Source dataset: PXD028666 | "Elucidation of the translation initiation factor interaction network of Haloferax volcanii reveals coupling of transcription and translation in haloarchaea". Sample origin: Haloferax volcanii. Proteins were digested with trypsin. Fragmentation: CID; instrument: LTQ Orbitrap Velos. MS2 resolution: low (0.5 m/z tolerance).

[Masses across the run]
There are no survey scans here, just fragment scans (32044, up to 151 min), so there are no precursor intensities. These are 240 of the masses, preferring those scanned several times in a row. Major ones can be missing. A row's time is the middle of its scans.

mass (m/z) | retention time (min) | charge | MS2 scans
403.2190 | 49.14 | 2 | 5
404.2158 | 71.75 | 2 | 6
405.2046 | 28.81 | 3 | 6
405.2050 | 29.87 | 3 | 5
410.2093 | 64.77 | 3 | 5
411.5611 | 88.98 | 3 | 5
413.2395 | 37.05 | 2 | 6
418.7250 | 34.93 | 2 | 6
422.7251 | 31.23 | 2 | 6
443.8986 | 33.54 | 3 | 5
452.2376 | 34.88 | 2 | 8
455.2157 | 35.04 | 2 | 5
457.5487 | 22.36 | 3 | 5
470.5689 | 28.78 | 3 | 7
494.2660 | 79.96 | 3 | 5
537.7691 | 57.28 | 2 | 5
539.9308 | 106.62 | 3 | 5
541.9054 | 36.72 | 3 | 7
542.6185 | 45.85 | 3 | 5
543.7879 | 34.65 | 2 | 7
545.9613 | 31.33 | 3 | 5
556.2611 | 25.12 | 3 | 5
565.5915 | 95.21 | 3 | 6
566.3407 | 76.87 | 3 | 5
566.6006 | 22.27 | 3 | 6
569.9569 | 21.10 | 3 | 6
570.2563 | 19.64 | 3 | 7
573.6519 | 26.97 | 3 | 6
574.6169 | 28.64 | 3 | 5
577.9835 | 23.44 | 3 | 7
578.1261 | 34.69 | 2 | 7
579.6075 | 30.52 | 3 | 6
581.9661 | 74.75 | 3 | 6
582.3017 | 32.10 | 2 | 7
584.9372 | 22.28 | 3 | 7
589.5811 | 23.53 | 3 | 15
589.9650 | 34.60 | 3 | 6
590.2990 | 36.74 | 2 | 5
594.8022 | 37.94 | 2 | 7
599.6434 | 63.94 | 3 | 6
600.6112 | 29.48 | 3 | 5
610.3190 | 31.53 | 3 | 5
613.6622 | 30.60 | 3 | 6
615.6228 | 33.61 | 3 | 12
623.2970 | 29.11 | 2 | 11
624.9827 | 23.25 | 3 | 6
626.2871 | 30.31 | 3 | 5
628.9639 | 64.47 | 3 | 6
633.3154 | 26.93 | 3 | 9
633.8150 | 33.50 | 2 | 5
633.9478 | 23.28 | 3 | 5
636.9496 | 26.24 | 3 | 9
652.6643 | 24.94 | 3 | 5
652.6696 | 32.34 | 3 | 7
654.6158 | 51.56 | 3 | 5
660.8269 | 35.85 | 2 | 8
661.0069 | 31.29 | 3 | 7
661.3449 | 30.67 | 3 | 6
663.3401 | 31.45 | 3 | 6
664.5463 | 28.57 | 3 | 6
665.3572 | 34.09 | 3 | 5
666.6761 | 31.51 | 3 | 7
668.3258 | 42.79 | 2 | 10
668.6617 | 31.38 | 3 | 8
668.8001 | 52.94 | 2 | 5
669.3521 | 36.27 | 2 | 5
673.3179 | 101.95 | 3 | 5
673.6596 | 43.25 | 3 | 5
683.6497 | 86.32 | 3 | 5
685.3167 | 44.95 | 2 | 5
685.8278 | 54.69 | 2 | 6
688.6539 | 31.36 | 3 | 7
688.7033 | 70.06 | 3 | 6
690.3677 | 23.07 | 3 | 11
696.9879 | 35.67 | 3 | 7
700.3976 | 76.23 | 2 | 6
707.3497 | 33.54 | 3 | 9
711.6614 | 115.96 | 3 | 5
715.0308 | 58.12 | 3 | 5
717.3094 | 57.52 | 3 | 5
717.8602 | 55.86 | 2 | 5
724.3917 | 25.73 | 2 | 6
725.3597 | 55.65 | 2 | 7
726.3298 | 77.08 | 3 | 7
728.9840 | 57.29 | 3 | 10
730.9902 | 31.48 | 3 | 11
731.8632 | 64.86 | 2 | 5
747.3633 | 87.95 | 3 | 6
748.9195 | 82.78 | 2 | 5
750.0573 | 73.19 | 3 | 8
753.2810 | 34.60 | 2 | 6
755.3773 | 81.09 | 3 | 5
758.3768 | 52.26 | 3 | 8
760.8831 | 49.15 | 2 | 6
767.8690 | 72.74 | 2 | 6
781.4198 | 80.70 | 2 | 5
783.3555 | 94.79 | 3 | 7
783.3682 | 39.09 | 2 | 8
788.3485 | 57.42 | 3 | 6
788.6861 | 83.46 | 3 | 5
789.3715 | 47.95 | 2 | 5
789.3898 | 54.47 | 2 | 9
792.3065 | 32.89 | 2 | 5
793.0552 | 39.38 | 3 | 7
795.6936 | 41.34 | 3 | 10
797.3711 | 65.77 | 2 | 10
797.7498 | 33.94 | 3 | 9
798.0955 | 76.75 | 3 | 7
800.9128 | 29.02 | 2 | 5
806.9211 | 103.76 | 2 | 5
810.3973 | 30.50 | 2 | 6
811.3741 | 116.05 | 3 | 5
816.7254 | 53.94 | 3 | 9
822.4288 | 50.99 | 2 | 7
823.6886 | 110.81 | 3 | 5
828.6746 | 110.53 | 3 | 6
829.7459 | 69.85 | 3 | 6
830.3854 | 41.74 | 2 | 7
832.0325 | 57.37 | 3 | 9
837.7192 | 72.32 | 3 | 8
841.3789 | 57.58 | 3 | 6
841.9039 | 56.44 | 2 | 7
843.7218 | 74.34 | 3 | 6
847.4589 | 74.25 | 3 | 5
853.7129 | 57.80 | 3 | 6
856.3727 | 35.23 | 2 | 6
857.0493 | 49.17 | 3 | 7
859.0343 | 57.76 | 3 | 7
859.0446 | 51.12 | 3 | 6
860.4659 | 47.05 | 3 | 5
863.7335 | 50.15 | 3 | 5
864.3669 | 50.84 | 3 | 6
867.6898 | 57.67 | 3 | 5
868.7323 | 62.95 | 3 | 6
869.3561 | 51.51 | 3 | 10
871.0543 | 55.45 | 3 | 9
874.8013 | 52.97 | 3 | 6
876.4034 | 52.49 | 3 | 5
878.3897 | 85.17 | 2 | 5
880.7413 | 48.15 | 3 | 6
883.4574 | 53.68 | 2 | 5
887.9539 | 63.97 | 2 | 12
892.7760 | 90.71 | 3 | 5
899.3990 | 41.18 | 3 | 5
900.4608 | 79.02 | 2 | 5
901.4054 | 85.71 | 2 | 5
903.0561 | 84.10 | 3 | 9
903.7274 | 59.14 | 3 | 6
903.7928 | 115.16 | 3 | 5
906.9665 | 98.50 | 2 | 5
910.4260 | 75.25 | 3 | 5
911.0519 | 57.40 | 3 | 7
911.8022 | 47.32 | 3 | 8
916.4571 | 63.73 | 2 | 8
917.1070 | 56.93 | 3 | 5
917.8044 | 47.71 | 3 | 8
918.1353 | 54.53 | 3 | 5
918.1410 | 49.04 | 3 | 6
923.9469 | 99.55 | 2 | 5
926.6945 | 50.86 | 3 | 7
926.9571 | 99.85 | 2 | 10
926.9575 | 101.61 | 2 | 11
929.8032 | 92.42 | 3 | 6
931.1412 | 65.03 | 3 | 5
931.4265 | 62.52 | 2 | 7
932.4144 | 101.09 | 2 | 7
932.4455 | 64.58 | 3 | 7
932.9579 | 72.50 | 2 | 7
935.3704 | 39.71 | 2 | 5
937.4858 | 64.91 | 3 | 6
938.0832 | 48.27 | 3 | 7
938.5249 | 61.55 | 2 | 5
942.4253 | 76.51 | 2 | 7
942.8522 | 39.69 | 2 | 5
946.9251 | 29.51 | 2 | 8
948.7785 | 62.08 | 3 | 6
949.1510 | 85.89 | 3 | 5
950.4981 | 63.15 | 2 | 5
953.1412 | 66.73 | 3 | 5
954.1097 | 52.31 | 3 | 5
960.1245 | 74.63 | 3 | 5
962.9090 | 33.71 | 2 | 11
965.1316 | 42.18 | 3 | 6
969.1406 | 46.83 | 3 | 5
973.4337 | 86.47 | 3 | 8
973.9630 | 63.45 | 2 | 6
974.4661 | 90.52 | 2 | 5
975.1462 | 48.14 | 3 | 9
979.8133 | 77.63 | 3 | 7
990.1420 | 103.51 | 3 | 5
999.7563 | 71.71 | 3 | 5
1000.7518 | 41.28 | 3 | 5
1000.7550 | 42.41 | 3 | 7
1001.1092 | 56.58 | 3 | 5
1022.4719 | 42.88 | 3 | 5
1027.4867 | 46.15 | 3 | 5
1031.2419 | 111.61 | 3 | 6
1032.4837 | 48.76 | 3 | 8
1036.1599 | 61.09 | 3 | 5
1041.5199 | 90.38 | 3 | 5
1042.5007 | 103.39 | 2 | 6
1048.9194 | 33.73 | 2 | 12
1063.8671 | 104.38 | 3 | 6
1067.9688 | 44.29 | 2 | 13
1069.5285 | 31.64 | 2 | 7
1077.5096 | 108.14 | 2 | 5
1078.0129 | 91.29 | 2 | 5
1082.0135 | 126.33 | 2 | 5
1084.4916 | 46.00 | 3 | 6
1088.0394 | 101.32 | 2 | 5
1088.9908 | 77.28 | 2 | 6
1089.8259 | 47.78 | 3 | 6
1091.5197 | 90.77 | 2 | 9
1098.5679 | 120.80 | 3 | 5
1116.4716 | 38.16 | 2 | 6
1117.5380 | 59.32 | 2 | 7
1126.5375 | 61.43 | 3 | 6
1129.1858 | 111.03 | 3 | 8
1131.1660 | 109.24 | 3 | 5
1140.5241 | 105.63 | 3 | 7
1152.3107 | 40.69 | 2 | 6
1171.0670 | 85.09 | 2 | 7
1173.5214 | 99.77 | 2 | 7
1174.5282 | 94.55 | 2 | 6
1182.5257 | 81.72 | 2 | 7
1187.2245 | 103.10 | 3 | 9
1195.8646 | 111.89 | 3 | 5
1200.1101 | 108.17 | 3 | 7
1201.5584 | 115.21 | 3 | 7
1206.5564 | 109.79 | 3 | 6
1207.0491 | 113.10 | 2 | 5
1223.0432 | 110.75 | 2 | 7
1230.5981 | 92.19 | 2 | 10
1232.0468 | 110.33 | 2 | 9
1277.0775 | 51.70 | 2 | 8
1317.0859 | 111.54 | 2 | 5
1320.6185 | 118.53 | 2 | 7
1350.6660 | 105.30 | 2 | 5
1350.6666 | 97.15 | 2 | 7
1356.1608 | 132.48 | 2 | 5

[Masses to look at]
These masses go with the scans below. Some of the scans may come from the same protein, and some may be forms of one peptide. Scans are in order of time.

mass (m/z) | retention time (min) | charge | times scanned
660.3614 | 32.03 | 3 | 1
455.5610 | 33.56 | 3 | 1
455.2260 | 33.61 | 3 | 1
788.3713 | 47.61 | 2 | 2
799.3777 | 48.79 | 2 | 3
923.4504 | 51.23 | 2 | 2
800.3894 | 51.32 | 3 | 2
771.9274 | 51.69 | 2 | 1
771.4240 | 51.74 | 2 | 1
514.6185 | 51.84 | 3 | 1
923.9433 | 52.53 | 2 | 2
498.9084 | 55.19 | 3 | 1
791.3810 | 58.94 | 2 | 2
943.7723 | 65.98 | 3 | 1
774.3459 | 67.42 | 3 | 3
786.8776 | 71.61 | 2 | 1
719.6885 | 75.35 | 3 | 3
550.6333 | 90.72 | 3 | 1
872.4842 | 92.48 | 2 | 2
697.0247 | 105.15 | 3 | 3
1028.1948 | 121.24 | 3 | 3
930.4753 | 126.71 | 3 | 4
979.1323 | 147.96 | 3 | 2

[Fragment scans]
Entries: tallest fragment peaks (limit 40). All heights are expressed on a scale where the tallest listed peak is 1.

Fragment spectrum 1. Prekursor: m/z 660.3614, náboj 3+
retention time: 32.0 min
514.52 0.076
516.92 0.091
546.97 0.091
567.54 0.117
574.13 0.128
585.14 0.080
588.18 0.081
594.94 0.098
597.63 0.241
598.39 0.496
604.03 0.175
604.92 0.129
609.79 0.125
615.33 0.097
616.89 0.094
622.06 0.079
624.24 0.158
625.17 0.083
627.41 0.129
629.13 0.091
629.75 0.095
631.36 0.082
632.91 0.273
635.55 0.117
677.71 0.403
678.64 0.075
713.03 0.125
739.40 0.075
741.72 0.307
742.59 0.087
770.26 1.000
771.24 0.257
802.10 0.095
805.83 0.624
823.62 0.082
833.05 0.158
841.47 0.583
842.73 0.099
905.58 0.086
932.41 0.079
Putative peptide: AVQAAGGAPENPGRVSELKK (strong)
Annotated peaks:
629.13 y11++
677.71 y12++
713.03 y13++
741.72 y14++
770.26 y15++
805.83 y16++

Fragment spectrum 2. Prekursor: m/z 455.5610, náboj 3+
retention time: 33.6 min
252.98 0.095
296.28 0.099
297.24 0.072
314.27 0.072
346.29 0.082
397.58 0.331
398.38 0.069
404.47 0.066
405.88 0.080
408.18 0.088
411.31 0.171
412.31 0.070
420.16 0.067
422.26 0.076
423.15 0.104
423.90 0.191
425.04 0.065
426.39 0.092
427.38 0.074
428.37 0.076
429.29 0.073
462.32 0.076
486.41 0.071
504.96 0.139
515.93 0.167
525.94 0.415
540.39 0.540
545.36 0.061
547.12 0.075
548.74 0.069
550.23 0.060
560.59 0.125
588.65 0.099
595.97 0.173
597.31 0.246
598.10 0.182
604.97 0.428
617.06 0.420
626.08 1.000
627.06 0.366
Putative peptide: LGYHQDGPYVSK picked at isotope +1 (weak)
Annotated peaks:
515.93 y9++
597.31 y10++
626.08 y11++

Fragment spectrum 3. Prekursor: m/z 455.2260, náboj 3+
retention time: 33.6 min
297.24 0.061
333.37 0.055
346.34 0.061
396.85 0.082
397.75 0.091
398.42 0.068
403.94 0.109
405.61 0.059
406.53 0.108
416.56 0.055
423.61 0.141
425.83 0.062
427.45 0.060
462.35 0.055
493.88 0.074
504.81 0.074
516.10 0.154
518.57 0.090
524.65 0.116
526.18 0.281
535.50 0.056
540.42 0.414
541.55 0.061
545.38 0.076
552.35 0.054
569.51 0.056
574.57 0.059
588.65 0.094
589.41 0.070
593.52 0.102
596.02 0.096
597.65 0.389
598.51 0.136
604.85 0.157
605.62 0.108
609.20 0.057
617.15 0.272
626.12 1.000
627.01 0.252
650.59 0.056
Putative peptide: LGYHQDGPYVSK (strong)
Annotated peaks:
516.10 y9++ or b9++
593.52 y5+
597.65 y10++
626.12 y11++

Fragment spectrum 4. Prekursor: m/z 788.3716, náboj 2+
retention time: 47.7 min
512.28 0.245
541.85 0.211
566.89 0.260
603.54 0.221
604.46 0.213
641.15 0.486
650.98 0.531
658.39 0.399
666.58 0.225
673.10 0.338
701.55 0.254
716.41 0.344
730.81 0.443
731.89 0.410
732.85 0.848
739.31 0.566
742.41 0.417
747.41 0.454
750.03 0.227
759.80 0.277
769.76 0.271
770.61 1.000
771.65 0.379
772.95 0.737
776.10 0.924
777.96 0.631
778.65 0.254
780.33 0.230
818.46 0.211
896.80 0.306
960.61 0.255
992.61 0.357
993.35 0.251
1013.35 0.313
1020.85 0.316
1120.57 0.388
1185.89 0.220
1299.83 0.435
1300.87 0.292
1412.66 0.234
Putative peptide: IKTIQGEEGDLDEE (strong)
Annotated peaks:
770.61 b7+
771.65 b7+ M+1
780.33 parent-NH3++
992.61 y9+
1120.57 y10+
1299.83 b12+
1300.87 b12+ M+1

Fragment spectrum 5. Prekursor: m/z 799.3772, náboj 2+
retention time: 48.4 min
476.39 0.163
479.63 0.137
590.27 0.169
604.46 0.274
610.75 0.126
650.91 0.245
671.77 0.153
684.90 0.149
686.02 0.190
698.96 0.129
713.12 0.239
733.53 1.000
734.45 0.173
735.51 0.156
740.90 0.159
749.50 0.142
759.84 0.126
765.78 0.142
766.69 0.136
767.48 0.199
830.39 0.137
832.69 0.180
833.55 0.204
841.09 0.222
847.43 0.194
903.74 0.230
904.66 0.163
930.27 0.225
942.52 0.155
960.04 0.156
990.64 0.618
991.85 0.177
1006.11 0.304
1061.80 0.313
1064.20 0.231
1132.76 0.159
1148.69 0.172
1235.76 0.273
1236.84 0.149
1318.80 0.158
Putative peptide: M(+15.99)NTSSASAVEQSLTR (very strong)
Annotated peaks:
476.39 y4+
590.27 b6-H2O+
604.46 y5+
733.53 y6+
734.45 y6+ M+1
749.50 b8-NH3+
832.69 y7+
847.43 b9-H2O+
903.74 y8+
904.66 y8+ M+1
990.64 y9+
1061.80 y10+
1148.69 y11+
1235.76 y12+
1236.84 y12+ M+1
1318.80 y13-H2O+

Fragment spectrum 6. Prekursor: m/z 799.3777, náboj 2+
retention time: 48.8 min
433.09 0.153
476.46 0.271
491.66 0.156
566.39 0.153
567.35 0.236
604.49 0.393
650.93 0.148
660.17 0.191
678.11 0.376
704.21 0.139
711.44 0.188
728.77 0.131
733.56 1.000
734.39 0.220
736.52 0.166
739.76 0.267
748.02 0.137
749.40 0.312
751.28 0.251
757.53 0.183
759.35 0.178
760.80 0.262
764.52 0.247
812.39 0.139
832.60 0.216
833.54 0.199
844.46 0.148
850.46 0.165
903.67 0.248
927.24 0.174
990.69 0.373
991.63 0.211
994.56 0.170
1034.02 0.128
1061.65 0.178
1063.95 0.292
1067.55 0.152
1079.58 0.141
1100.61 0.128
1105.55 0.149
Same precursor as scan 5 and at about the same time. Recurring here: scan 5's y4+, y5+, y6+, y7+, y8+, y9+ and y10+.
Putative peptide: M(+15.99)NTSSASAVEQSLTR (very strong)
Annotated peaks:
476.46 y4+
604.49 y5+
733.56 y6+
734.39 y6+ M+1
749.40 b8-NH3+
832.60 y7+
903.67 y8+
990.69 y9+
991.63 y9+ M+1
994.56 b10+
1061.65 y10+
1105.55 b11-NH3+

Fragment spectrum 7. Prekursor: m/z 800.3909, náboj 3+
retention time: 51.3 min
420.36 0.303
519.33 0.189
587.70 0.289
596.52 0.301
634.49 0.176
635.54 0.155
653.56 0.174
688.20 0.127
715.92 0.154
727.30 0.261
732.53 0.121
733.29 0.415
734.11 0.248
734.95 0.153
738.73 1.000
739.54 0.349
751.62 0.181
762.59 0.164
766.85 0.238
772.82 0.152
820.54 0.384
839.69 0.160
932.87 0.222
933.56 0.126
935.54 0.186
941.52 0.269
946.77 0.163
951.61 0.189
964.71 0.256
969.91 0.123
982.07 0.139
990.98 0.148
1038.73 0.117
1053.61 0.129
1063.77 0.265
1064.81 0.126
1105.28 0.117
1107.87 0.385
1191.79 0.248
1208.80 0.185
Putative peptide: GEPNRVGQLSGIQENGEDVSSAR (strong)
Annotated peaks:
420.36 y4+
519.33 y5+
596.52 y11++
634.49 y6+
653.56 b6+
733.29 b14++
738.73 y21+++
820.54 y8+
933.56 b9-H2O+
951.61 b9+
1038.73 b10+
1191.79 y11+ or b12-NH3+
1208.80 b12+

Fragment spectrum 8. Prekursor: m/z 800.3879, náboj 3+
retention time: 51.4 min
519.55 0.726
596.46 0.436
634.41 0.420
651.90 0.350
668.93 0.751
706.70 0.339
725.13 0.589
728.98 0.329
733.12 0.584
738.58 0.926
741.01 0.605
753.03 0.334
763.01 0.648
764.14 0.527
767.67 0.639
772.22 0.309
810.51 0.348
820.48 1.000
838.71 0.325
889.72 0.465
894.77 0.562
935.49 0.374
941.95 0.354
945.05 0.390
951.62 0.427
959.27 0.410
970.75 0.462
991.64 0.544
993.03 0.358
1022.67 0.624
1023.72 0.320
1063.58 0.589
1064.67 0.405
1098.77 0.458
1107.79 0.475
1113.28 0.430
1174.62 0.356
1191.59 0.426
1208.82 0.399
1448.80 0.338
Same precursor as scan 7 and at about the same time. The peaks in common include scan 7's b9+, b12+, y6+, y8+, y11++ and y21+++.
Putative peptide: GEPNRVGQLSGIQENGEDVSSAR (strong)
Annotated peaks:
596.46 y11++
634.41 y6+
668.93 b13++
725.13 y14++
738.58 y21+++
820.48 y8+
951.62 b9+
1063.58 y10+
1064.67 y10+ M+1
1113.28 b22++
1191.59 y11+
1208.82 b12+
1448.80 y14+

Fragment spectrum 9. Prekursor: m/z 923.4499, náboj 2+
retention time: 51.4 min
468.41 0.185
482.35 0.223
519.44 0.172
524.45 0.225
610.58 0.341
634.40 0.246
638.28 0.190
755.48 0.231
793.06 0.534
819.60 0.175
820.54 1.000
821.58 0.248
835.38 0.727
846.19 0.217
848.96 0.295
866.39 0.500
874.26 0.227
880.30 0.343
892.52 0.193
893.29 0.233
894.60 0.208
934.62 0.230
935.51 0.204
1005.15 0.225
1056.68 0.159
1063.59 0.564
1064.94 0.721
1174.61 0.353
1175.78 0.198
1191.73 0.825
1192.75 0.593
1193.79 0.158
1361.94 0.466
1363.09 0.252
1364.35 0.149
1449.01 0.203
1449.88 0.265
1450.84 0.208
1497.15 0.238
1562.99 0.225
Compared with scan 8, the neutral mass is about 553.26 Da lighter. Recurring here: that scan's y6+, y8+, y10+, y11+ and y14+.
Putative peptide: VGQLSGIQENGEDVSSAR (very strong)
Annotated peaks:
468.41 b5-NH3+
519.44 y5+
524.45 b6-H2O+
634.40 y6+
820.54 y8+
821.58 y8+ M+1
874.26 y17++
894.60 b9-H2O+
934.62 y9+
1063.59 y10+
1174.61 y11-NH3+
1175.78 y11-NH3+ M+1
1191.73 y11+
1192.75 y11+ M+1
1361.94 y13+
1363.09 y13+ M+1
1449.01 y14+

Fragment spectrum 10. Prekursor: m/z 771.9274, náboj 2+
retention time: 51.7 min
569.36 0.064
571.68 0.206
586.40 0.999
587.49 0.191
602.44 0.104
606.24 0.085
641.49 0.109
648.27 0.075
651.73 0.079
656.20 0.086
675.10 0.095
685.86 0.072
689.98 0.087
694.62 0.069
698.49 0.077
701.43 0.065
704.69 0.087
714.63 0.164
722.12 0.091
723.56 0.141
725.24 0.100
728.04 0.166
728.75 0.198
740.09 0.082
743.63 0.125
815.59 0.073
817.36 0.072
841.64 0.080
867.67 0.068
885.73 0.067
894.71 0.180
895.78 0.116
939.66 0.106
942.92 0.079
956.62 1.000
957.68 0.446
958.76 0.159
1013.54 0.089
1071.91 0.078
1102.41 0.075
Putative peptide: AGSRVSVAIDGPTVGR picked at isotope +1 (very strong)
Annotated peaks:
569.36 y6-NH3+
586.40 y6+
587.49 y6+ M+1
698.49 y14-H2O++
701.43 y7+
841.64 b9+
867.67 y9-H2O+
956.62 b10+
957.68 b10+ M+1
1013.54 b11+

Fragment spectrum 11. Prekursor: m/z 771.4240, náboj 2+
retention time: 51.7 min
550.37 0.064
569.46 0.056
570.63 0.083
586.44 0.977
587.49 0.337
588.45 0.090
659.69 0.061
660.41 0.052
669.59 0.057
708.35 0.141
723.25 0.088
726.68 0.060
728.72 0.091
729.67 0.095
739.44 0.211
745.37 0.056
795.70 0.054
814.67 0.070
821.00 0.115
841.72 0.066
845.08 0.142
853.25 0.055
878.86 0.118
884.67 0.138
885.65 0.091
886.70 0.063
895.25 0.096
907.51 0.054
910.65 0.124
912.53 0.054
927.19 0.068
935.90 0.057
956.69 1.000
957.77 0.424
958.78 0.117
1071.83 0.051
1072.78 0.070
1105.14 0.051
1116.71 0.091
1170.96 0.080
Putative peptide: AGSRVSVAIDGPTVGR (strong)
Annotated peaks:
569.46 y6-NH3+
586.44 y6+
587.49 y6+ M+1
728.72 b8+
814.67 y8+
841.72 b9+
885.65 y9+
886.70 y9+ M+1
956.69 b10+
957.77 b10+ M+1
1071.83 y11+
1170.96 y12+

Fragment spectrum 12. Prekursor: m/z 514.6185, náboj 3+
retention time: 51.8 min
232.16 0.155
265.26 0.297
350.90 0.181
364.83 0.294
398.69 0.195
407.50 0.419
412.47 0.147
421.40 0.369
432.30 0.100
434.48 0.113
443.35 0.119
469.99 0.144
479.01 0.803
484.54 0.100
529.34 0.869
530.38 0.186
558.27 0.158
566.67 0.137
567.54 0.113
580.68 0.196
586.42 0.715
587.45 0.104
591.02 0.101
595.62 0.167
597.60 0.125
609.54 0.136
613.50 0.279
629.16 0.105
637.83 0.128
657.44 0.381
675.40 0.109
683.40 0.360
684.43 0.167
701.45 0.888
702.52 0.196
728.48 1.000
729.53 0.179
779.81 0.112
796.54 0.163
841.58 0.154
The same neutral mass as scan 11, in a different charge state and at about the same time. Recurring here: scan 11's b8+, b9+ and y6+.
Putative peptide: AGSRVSVAIDGPTVGR (very strong)
Annotated peaks:
232.16 y2+
265.26 y5++
364.83 b8++
407.50 y8++
412.47 b9-H2O++
421.40 b9++
432.30 y4+
434.48 y9-H2O++
443.35 y9++ or a5+
469.99 b10-H2O++
479.01 b10++
529.34 y5+
558.27 b6+
586.42 y6+
587.45 y6+ M+1
597.60 b13-H2O++
657.44 b7+
675.40 b15-H2O++
683.40 y7-H2O+
701.45 y7+
702.52 y7+ M+1
728.48 b8+
729.53 b8+ M+1
796.54 y8-H2O+
841.58 b9+

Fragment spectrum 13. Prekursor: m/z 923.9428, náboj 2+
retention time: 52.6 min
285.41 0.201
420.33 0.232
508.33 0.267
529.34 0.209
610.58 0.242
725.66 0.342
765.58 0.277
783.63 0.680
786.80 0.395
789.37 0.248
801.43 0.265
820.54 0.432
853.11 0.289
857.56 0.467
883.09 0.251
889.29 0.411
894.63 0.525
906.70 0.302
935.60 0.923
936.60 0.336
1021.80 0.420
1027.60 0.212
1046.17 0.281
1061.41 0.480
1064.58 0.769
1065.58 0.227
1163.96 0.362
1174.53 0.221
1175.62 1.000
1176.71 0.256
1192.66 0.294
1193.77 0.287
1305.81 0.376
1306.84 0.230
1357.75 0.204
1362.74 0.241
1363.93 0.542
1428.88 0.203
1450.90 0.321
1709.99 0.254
Putative peptide: VGQLSGIQEN(+0.98)GEDVSSAR (very strong)
Annotated peaks:
285.41 b3+
420.33 y4+
725.66 y14++
765.58 b8-H2O+
783.63 b8+
820.54 y8+
894.63 b9-H2O+
935.60 y9+
936.60 y9+ M+1
1027.60 b10+
1064.58 y10+
1065.58 y10+ M+1
1175.62 y11-NH3+
1176.71 y11-NH3+ M+1
1192.66 y11+
1305.81 y12+
1306.84 y12+ M+1
1362.74 y13+

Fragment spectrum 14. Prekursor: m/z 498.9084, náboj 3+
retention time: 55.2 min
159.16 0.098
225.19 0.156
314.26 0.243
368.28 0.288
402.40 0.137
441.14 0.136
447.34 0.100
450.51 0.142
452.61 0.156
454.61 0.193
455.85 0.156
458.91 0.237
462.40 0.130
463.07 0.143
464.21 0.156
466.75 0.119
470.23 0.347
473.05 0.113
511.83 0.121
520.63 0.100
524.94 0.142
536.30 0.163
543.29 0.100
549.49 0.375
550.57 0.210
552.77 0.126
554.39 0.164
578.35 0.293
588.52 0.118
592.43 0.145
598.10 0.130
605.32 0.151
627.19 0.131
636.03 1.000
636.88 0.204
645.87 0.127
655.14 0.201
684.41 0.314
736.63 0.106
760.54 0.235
Putative peptide: SHDYQEWFVKR (very strong)
Annotated peaks:
159.16 W immonium
225.19 b2+
368.28 y5++
402.40 y3+
470.23 y10+++
549.49 y4+
578.35 y8++
636.03 y9++
760.54 b6+

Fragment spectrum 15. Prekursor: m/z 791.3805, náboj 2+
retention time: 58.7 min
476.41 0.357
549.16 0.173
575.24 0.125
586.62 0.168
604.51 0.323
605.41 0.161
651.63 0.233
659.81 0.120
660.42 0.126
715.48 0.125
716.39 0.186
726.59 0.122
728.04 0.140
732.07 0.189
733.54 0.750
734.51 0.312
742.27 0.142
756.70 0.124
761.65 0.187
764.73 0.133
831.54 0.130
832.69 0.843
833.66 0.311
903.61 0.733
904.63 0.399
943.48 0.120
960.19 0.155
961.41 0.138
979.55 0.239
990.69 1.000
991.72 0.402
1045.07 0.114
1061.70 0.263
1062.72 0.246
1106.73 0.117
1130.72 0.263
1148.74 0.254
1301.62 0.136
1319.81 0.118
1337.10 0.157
Compared with scan 5, the neutral mass is about 15.99 Da lighter. Shared peaks include scan 5's y4+, y5+, y6+, y7+, y8+, y9+, y10+ and y11+.
Putative peptide: MNTSSASAVEQSLTR (very strong)
Annotated peaks:
476.41 y4+
575.24 y11++ or b6-NH3+
604.51 y5+
605.41 y5+ M+1
715.48 y6-H2O+
733.54 y6+
734.51 y6+ M+1
831.54 b9-H2O+
832.69 y7+
833.66 y7+ M+1
903.61 y8+
904.63 y8+ M+1
990.69 y9+
991.72 y9+ M+1
1061.70 y10+
1106.73 b11+
1130.72 y11-H2O+
1148.74 y11+
1319.81 y13-NH3+

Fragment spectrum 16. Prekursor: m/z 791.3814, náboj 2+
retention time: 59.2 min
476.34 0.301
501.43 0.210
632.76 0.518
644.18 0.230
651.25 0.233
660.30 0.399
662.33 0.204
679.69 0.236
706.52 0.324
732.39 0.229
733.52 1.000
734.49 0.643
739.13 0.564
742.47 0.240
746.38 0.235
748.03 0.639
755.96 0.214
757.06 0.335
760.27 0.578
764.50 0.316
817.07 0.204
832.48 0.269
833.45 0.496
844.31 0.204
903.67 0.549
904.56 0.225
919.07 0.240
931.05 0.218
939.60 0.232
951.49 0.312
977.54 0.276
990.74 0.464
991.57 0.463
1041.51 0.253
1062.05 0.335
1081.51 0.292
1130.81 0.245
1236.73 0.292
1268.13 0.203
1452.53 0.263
The same precursor as scan 15 and at about the same time. Recurring here: that scan's y4+, y6+, y8+ and y9+.
Putative peptide: MNTSSASAVEQSLTR (strong)
Annotated peaks:
476.34 y4+
662.33 b7-NH3+
732.39 b8-H2O+
733.52 y6+
832.48 y7+ or b9-NH3+
903.67 y8+
904.56 y8+ M+1
990.74 y9+
1130.81 y11-H2O+

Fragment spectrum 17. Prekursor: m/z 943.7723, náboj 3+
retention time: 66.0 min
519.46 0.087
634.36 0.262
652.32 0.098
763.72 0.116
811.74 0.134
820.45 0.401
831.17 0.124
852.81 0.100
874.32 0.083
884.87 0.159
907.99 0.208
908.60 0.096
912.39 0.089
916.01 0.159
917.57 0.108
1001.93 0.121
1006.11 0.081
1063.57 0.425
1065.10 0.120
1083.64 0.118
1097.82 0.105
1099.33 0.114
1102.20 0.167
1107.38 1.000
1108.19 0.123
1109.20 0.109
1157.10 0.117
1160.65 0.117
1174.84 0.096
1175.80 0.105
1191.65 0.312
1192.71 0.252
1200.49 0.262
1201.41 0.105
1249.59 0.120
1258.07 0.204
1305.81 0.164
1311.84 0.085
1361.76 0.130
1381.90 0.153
Relative to scan 7, the neutral mass is about 430.14 Da heavier. Shared peaks include that scan's y5+, y6+ and y8+. Moved by the same mass: scan 7's b6+ to 1083.64 (b9+ here), b9+ to 1381.90 (b12+ here).
Putative peptide: WEDGEPNRVGQLSGIQENGEDVSSAR (very strong)
Annotated peaks:
519.46 y5+
634.36 y6+
763.72 b14++
820.45 y8+
874.32 y17++
1001.93 y19++
1063.57 y10+
1083.64 b9+
1107.38 y21++
1191.65 y11+
1192.71 y11+ M+1
1200.49 y23++
1258.07 y24++
1361.76 y13+
1381.90 b12+

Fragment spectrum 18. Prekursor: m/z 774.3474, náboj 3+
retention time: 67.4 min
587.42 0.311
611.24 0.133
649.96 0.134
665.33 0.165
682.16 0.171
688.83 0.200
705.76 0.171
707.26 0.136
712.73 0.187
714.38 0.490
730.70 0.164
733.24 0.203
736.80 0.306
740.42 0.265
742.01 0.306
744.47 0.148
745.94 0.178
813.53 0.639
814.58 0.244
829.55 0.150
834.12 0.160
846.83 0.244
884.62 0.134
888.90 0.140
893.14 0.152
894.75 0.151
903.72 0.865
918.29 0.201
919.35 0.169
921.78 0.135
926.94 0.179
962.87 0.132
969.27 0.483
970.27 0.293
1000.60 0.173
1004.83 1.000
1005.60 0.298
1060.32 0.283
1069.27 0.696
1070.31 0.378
Putative peptide: ALEAMNDYDLDKEPEPAEDR (very strong)
Annotated peaks:
587.42 y5+
649.96 y11++
813.53 y7+
814.58 y7+ M+1
846.83 y14++
903.72 y15++
969.27 y16++
1004.83 y17++
1069.27 y18++

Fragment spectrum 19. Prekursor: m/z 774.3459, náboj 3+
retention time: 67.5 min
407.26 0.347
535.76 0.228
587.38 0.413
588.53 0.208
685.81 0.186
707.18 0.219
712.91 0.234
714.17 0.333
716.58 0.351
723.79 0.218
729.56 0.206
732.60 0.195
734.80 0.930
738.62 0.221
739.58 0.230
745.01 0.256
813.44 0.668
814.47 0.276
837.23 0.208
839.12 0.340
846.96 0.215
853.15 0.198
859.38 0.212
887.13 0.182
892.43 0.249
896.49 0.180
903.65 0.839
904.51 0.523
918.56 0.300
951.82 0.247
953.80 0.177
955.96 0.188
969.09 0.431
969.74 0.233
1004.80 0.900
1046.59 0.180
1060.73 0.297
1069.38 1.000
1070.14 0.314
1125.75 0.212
The same precursor as scan 18 and at about the same time. The peaks in common include that scan's y5+, y7+, y15++, y16++, y17++ and y18++.
Putative peptide: ALEAMNDYDLDKEPEPAEDR (very strong)
Annotated peaks:
407.26 y7++
535.76 y9++
587.38 y5+
588.53 y5+ M+1
716.58 y6+
813.44 y7+
814.47 y7+ M+1
903.65 y15++
951.82 b17++
969.09 y16++
1004.80 y17++
1069.38 y18++
1125.75 y19++

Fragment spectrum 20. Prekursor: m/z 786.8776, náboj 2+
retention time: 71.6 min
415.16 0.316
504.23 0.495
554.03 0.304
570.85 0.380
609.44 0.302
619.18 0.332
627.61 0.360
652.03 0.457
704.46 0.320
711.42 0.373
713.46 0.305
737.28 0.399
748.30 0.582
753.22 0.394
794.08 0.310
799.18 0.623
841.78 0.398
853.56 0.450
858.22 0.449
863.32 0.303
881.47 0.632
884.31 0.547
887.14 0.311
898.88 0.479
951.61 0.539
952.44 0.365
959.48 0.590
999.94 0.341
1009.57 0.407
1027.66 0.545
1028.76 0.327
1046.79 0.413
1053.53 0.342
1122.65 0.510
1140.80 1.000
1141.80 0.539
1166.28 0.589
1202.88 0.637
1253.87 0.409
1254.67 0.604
Putative peptide: EAAVENARDALLGDE (very strong)
Annotated peaks:
841.78 b8+
959.48 y9+
1027.66 b10+
1028.76 b10+ M+1
1140.80 b11+
1141.80 b11+ M+1
1202.88 y11+
1253.87 b12+

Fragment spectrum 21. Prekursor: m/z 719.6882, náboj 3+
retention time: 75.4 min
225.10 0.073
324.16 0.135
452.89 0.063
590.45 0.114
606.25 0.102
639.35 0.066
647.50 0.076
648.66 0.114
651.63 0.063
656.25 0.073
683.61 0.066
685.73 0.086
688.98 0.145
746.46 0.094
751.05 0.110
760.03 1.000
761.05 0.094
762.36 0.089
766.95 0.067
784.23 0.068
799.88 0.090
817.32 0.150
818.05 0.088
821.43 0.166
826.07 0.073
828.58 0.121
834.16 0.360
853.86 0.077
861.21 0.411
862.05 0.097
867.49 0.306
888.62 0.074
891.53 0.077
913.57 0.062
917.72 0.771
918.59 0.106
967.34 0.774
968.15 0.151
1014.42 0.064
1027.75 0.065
Putative peptide: SHVLSDPSSALSALSDGDSRR (strong)
Annotated peaks:
225.10 b2+
324.16 b3+
590.45 y5+
639.35 b6+
683.61 b14++
751.05 y15-H2O++
760.03 y15++
817.32 y16++
861.21 y17++
917.72 y18++
967.34 y19++

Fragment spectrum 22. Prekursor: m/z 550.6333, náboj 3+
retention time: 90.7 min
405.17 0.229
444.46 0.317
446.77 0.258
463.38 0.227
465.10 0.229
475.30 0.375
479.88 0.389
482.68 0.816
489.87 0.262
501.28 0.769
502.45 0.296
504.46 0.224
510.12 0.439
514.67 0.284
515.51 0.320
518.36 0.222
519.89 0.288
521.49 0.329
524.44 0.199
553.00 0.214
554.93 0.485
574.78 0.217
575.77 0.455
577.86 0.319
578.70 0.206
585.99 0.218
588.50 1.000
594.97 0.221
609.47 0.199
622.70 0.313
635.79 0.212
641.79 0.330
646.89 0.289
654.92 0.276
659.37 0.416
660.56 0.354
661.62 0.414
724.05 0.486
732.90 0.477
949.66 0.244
Putative peptide: DAGYDKISVISGIGVR (strong)
Annotated peaks:
444.46 y4+ or y9++
475.30 b9++
501.28 y5+ or y10++
575.77 b11++
588.50 y6+
594.97 b12-H2O++
622.70 y12++
732.90 y14++
949.66 b9+

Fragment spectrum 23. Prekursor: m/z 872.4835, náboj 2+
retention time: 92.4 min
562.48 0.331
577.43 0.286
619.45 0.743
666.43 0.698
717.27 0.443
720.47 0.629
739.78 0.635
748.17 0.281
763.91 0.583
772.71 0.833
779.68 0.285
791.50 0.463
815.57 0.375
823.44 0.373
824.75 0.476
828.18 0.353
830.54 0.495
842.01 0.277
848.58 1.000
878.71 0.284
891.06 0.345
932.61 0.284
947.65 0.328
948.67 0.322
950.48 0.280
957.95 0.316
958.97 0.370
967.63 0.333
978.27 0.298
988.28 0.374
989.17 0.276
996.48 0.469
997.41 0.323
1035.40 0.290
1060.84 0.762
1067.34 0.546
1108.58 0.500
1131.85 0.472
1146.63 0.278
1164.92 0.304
Putative peptide: SIPTTIALVGATGGAGTTR (very strong)
Annotated peaks:
562.48 y6+
619.45 y7+
720.47 y8+
772.71 y17++
779.68 b8-H2O+
791.50 y9+
848.58 y10+
878.71 b9-H2O+
947.65 y11+
1060.84 y12+
1131.85 y13+

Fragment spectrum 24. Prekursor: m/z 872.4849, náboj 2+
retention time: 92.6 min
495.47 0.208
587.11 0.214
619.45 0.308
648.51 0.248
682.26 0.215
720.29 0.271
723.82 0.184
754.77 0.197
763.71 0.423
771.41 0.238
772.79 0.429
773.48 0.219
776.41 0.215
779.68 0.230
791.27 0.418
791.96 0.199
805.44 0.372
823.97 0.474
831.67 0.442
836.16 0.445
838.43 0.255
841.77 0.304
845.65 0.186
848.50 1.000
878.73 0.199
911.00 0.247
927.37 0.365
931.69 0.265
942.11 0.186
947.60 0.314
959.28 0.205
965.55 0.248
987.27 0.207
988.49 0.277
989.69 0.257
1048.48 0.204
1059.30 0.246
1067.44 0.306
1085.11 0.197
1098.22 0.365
Same precursor as scan 23 and at about the same time. Shared peaks include scan 23's y7+, y8+, y9+, y10+, y11+ and y17++.
Putative peptide: SIPTTIALVGATGGAGTTR (strong)
Annotated peaks:
619.45 y7+
720.29 y8+
772.79 y17++
773.48 y9-H2O+
779.68 b8-H2O+
791.27 y9+
848.50 y10+
878.73 b9-H2O+
947.60 y11+

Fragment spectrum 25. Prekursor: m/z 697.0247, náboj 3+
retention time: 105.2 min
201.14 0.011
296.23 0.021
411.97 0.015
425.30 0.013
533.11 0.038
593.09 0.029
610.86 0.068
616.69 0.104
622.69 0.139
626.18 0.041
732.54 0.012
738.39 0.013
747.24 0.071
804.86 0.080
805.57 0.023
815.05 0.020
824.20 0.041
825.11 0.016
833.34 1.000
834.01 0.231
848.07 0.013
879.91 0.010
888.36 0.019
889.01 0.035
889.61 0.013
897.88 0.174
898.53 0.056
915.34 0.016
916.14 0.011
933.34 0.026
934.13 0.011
Putative peptide: (-17.03)-QIAEGDELWIELPEKHAK (strong)
Annotated peaks:
296.23 b3+
533.11 y9++
622.69 y16+++
626.18 y10++
747.24 y12++
804.86 y13++
805.57 y7-NH3+
833.34 y14++
897.88 y15++

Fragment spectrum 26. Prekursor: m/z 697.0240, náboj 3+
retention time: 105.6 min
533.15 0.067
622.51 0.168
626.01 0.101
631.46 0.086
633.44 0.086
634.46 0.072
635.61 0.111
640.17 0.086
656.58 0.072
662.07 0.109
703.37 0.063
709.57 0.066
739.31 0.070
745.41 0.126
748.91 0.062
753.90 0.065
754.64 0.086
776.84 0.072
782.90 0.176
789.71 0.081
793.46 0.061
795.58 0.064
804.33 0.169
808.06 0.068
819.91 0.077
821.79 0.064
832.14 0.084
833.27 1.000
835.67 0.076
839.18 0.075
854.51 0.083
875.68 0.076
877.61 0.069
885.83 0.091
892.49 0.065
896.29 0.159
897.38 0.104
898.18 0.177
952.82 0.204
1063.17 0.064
Same precursor as scan 25 and at about the same time. Shared peaks include scan 25's y10++, y14++ and y16+++.
Putative peptide: (-17.03)-QIAEGDELWIELPEKHAK (strong)
Annotated peaks:
622.51 y16+++
626.01 y10++
709.57 y6+
833.27 y14++
839.18 b8+

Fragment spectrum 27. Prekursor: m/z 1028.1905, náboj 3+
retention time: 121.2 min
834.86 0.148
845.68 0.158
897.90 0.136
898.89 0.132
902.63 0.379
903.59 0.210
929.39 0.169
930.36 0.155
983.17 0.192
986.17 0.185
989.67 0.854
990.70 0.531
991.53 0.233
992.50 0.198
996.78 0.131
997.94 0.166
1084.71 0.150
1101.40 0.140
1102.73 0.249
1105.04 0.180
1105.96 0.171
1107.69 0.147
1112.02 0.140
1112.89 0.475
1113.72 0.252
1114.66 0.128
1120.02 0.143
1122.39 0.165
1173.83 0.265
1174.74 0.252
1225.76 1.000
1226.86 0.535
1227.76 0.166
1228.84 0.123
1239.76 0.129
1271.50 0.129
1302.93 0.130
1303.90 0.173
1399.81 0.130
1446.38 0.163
Putative peptide: ILEQELRDDIPTDELEALSGYLEKHR (strong)
Annotated peaks:
834.86 b14++
845.68 y6+
902.63 y7+
903.59 y7+ M+1
986.17 y17++
989.67 y8+
990.70 y8+ M+1
1084.71 y9-H2O+ or a9+
1101.40 y19++
1102.73 y9+
1112.89 b9+
1113.72 b9+ M+1
1120.02 b20++
1173.83 y10+
1225.76 b10+
1226.86 b10+ M+1
1302.93 y11+

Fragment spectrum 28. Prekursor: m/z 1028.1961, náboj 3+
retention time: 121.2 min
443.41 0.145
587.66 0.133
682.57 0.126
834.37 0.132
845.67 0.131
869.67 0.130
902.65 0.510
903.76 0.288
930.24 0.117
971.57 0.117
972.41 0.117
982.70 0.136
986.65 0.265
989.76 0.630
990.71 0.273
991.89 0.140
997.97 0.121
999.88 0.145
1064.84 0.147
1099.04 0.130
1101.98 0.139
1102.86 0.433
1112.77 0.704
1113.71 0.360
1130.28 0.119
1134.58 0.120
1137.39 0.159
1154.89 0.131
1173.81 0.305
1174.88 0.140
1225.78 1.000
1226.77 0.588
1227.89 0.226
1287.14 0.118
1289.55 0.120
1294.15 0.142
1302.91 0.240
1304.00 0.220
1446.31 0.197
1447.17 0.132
The same precursor as scan 27 and at about the same time. Recurring here: that scan's b9+, b10+, y6+, y7+, y8+, y9+, y10+ and y11+.
Putative peptide: ILEQELRDDIPTDELEALSGYLEKHR (strong)
Annotated peaks:
587.66 y10++
682.57 y5+
845.67 y6+
902.65 y7+
903.76 y7+ M+1
989.76 y8+
990.71 y8+ M+1
1102.86 y9+
1112.77 b9+
1113.71 b9+ M+1
1173.81 y10+
1174.88 y10+ M+1
1225.78 b10+
1226.77 b10+ M+1
1302.91 y11+
1304.00 y11+ M+1

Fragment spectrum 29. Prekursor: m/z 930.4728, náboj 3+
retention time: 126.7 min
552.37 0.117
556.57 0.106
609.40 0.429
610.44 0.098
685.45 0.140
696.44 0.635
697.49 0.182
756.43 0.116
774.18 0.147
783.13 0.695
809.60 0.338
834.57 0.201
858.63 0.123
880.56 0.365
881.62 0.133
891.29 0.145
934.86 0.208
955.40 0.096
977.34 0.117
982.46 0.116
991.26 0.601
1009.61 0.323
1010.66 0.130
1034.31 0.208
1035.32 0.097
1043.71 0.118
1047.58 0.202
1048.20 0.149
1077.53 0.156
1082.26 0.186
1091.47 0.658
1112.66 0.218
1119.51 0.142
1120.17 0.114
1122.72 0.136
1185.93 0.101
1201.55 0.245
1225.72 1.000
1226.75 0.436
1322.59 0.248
Compared with scan 27, the neutral mass is about 293.15 Da lighter. The peaks in common include that scan's b9+, b10+ and b14++. Shifted by that mass: scan 27's y6+ to 552.37 (y4+ here), y7+ to 609.40 (y5+ here), y8+ to 696.44 (y6+ here), y9+ to 809.60 (y7+ here), y10+ to 880.56 (y8+ here).
Putative peptide: ILEQELRDDIPTDELEALSGYLEK (strong)
Annotated peaks:
552.37 y4+
609.40 y5+
610.44 y5+ M+1
696.44 y6+
697.49 y6+ M+1
783.13 y14++
809.60 y7+
834.57 b14++
880.56 y8+
881.62 y8+ M+1
891.29 b15++
955.40 b16++
991.26 b17++
1009.61 y9+
1010.66 y9+ M+1
1047.58 b18++
1082.26 b19-H2O++
1091.47 b19++
1112.66 b9+
1119.51 b20++
1122.72 y10+
1201.55 b21++
1225.72 b10+
1226.75 b10+ M+1

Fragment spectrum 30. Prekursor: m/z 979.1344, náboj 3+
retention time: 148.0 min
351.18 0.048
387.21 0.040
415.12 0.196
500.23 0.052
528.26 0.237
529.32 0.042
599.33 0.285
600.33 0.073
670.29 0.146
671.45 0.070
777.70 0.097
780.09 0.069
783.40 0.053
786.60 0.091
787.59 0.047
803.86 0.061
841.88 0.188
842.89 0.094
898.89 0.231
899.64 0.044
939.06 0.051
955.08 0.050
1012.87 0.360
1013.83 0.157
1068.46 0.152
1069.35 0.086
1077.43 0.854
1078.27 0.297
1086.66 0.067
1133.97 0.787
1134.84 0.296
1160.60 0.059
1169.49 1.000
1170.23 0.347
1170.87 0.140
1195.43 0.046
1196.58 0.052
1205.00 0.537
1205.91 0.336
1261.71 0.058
Putative peptide: unidentified

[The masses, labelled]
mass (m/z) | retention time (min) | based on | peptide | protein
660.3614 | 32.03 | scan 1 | AVQAAGGAPENPGRVSELKK | rpmC
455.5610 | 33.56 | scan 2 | LGYHQDGPYVSK picked at isotope +1 (only a guess) | tRNA carboxymethyluridine synthase (A0A8T5D2H9), if the peptide is right
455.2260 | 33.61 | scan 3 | LGYHQDGPYVSK | tRNA carboxymethyluridine synthase (A0A8T5D2H9)
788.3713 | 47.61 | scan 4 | IKTIQGEEGDLDEE | rpmC
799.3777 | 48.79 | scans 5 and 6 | M(+15.99)NTSSASAVEQSLTR | Helix-turn-helix transcriptional regulator (A0A8T5CKX0)
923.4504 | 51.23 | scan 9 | VGQLSGIQENGEDVSSAR | infB
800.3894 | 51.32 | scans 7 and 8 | GEPNRVGQLSGIQENGEDVSSAR | infB
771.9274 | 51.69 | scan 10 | AGSRVSVAIDGPTVGR picked at isotope +1 | infB
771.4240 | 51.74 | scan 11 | AGSRVSVAIDGPTVGR | infB
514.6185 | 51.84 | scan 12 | AGSRVSVAIDGPTVGR | infB
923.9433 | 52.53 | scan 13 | VGQLSGIQEN(+0.98)GEDVSSAR | infB
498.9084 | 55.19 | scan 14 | SHDYQEWFVKR | tRNA carboxymethyluridine synthase (A0A8T5D2H9)
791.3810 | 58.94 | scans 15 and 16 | MNTSSASAVEQSLTR | Helix-turn-helix transcriptional regulator (A0A8T5CKX0)
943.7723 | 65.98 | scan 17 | WEDGEPNRVGQLSGIQENGEDVSSAR | infB
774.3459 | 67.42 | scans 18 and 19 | ALEAMNDYDLDKEPEPAEDR | tRNA carboxymethyluridine synthase (A0A8T5D2H9)
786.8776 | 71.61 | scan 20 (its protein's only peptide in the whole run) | EAAVENARDALLGDE | RNA-binding protein (A0A6C0UZD7) (rests on one peptide)
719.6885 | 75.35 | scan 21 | SHVLSDPSSALSALSDGDSRR | Helix-turn-helix transcriptional regulator (A0A8T5CKX0)
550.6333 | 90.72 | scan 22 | DAGYDKISVISGIGVR | tRNA carboxymethyluridine synthase (A0A8T5D2H9)
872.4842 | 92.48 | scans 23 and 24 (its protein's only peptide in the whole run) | SIPTTIALVGATGGAGTTR | ParA family protein (A0A8T5CAD3) (rests on one peptide)
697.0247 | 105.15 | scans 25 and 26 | (-17.03)-QIAEGDELWIELPEKHAK | infB
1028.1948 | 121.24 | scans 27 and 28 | ILEQELRDDIPTDELEALSGYLEKHR | infB
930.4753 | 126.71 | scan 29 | ILEQELRDDIPTDELEALSGYLEK | infB
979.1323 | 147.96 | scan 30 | unassigned | -

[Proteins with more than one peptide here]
- Scans 1 and 4: 2 peptides of Large ribosomal subunit protein uL29 (rpmC, A0A6C0V2W0). These scans cover residues 33-52 and 57-70 of its 70 residues.
- Scans 3, 14, 18, 19 and 22: 4 peptides of tRNA carboxymethyluridine synthase (JK351_16250, A0A8T5D2H9). These scans cover residues 169-199, 517-532 and 539-550 of its 552 residues. Scan 2 may belong here too.
- Scans 5, 6, 15, 16 and 21: 2 peptides of Helix-turn-helix transcriptional regulator (JK351_07105, A0A8T5CKX0). These scans cover residues 1-15 and 20-40 of its 132 residues.
- Scans 7, 8, 9, 10, 11, 12, 13, 17, 25, 26, 27, 28 and 29: 7 peptides of Probable translation initiation factor IF-2 (infB, A0A8T5C3N7). These scans cover residues 507-592 of its 600 residues.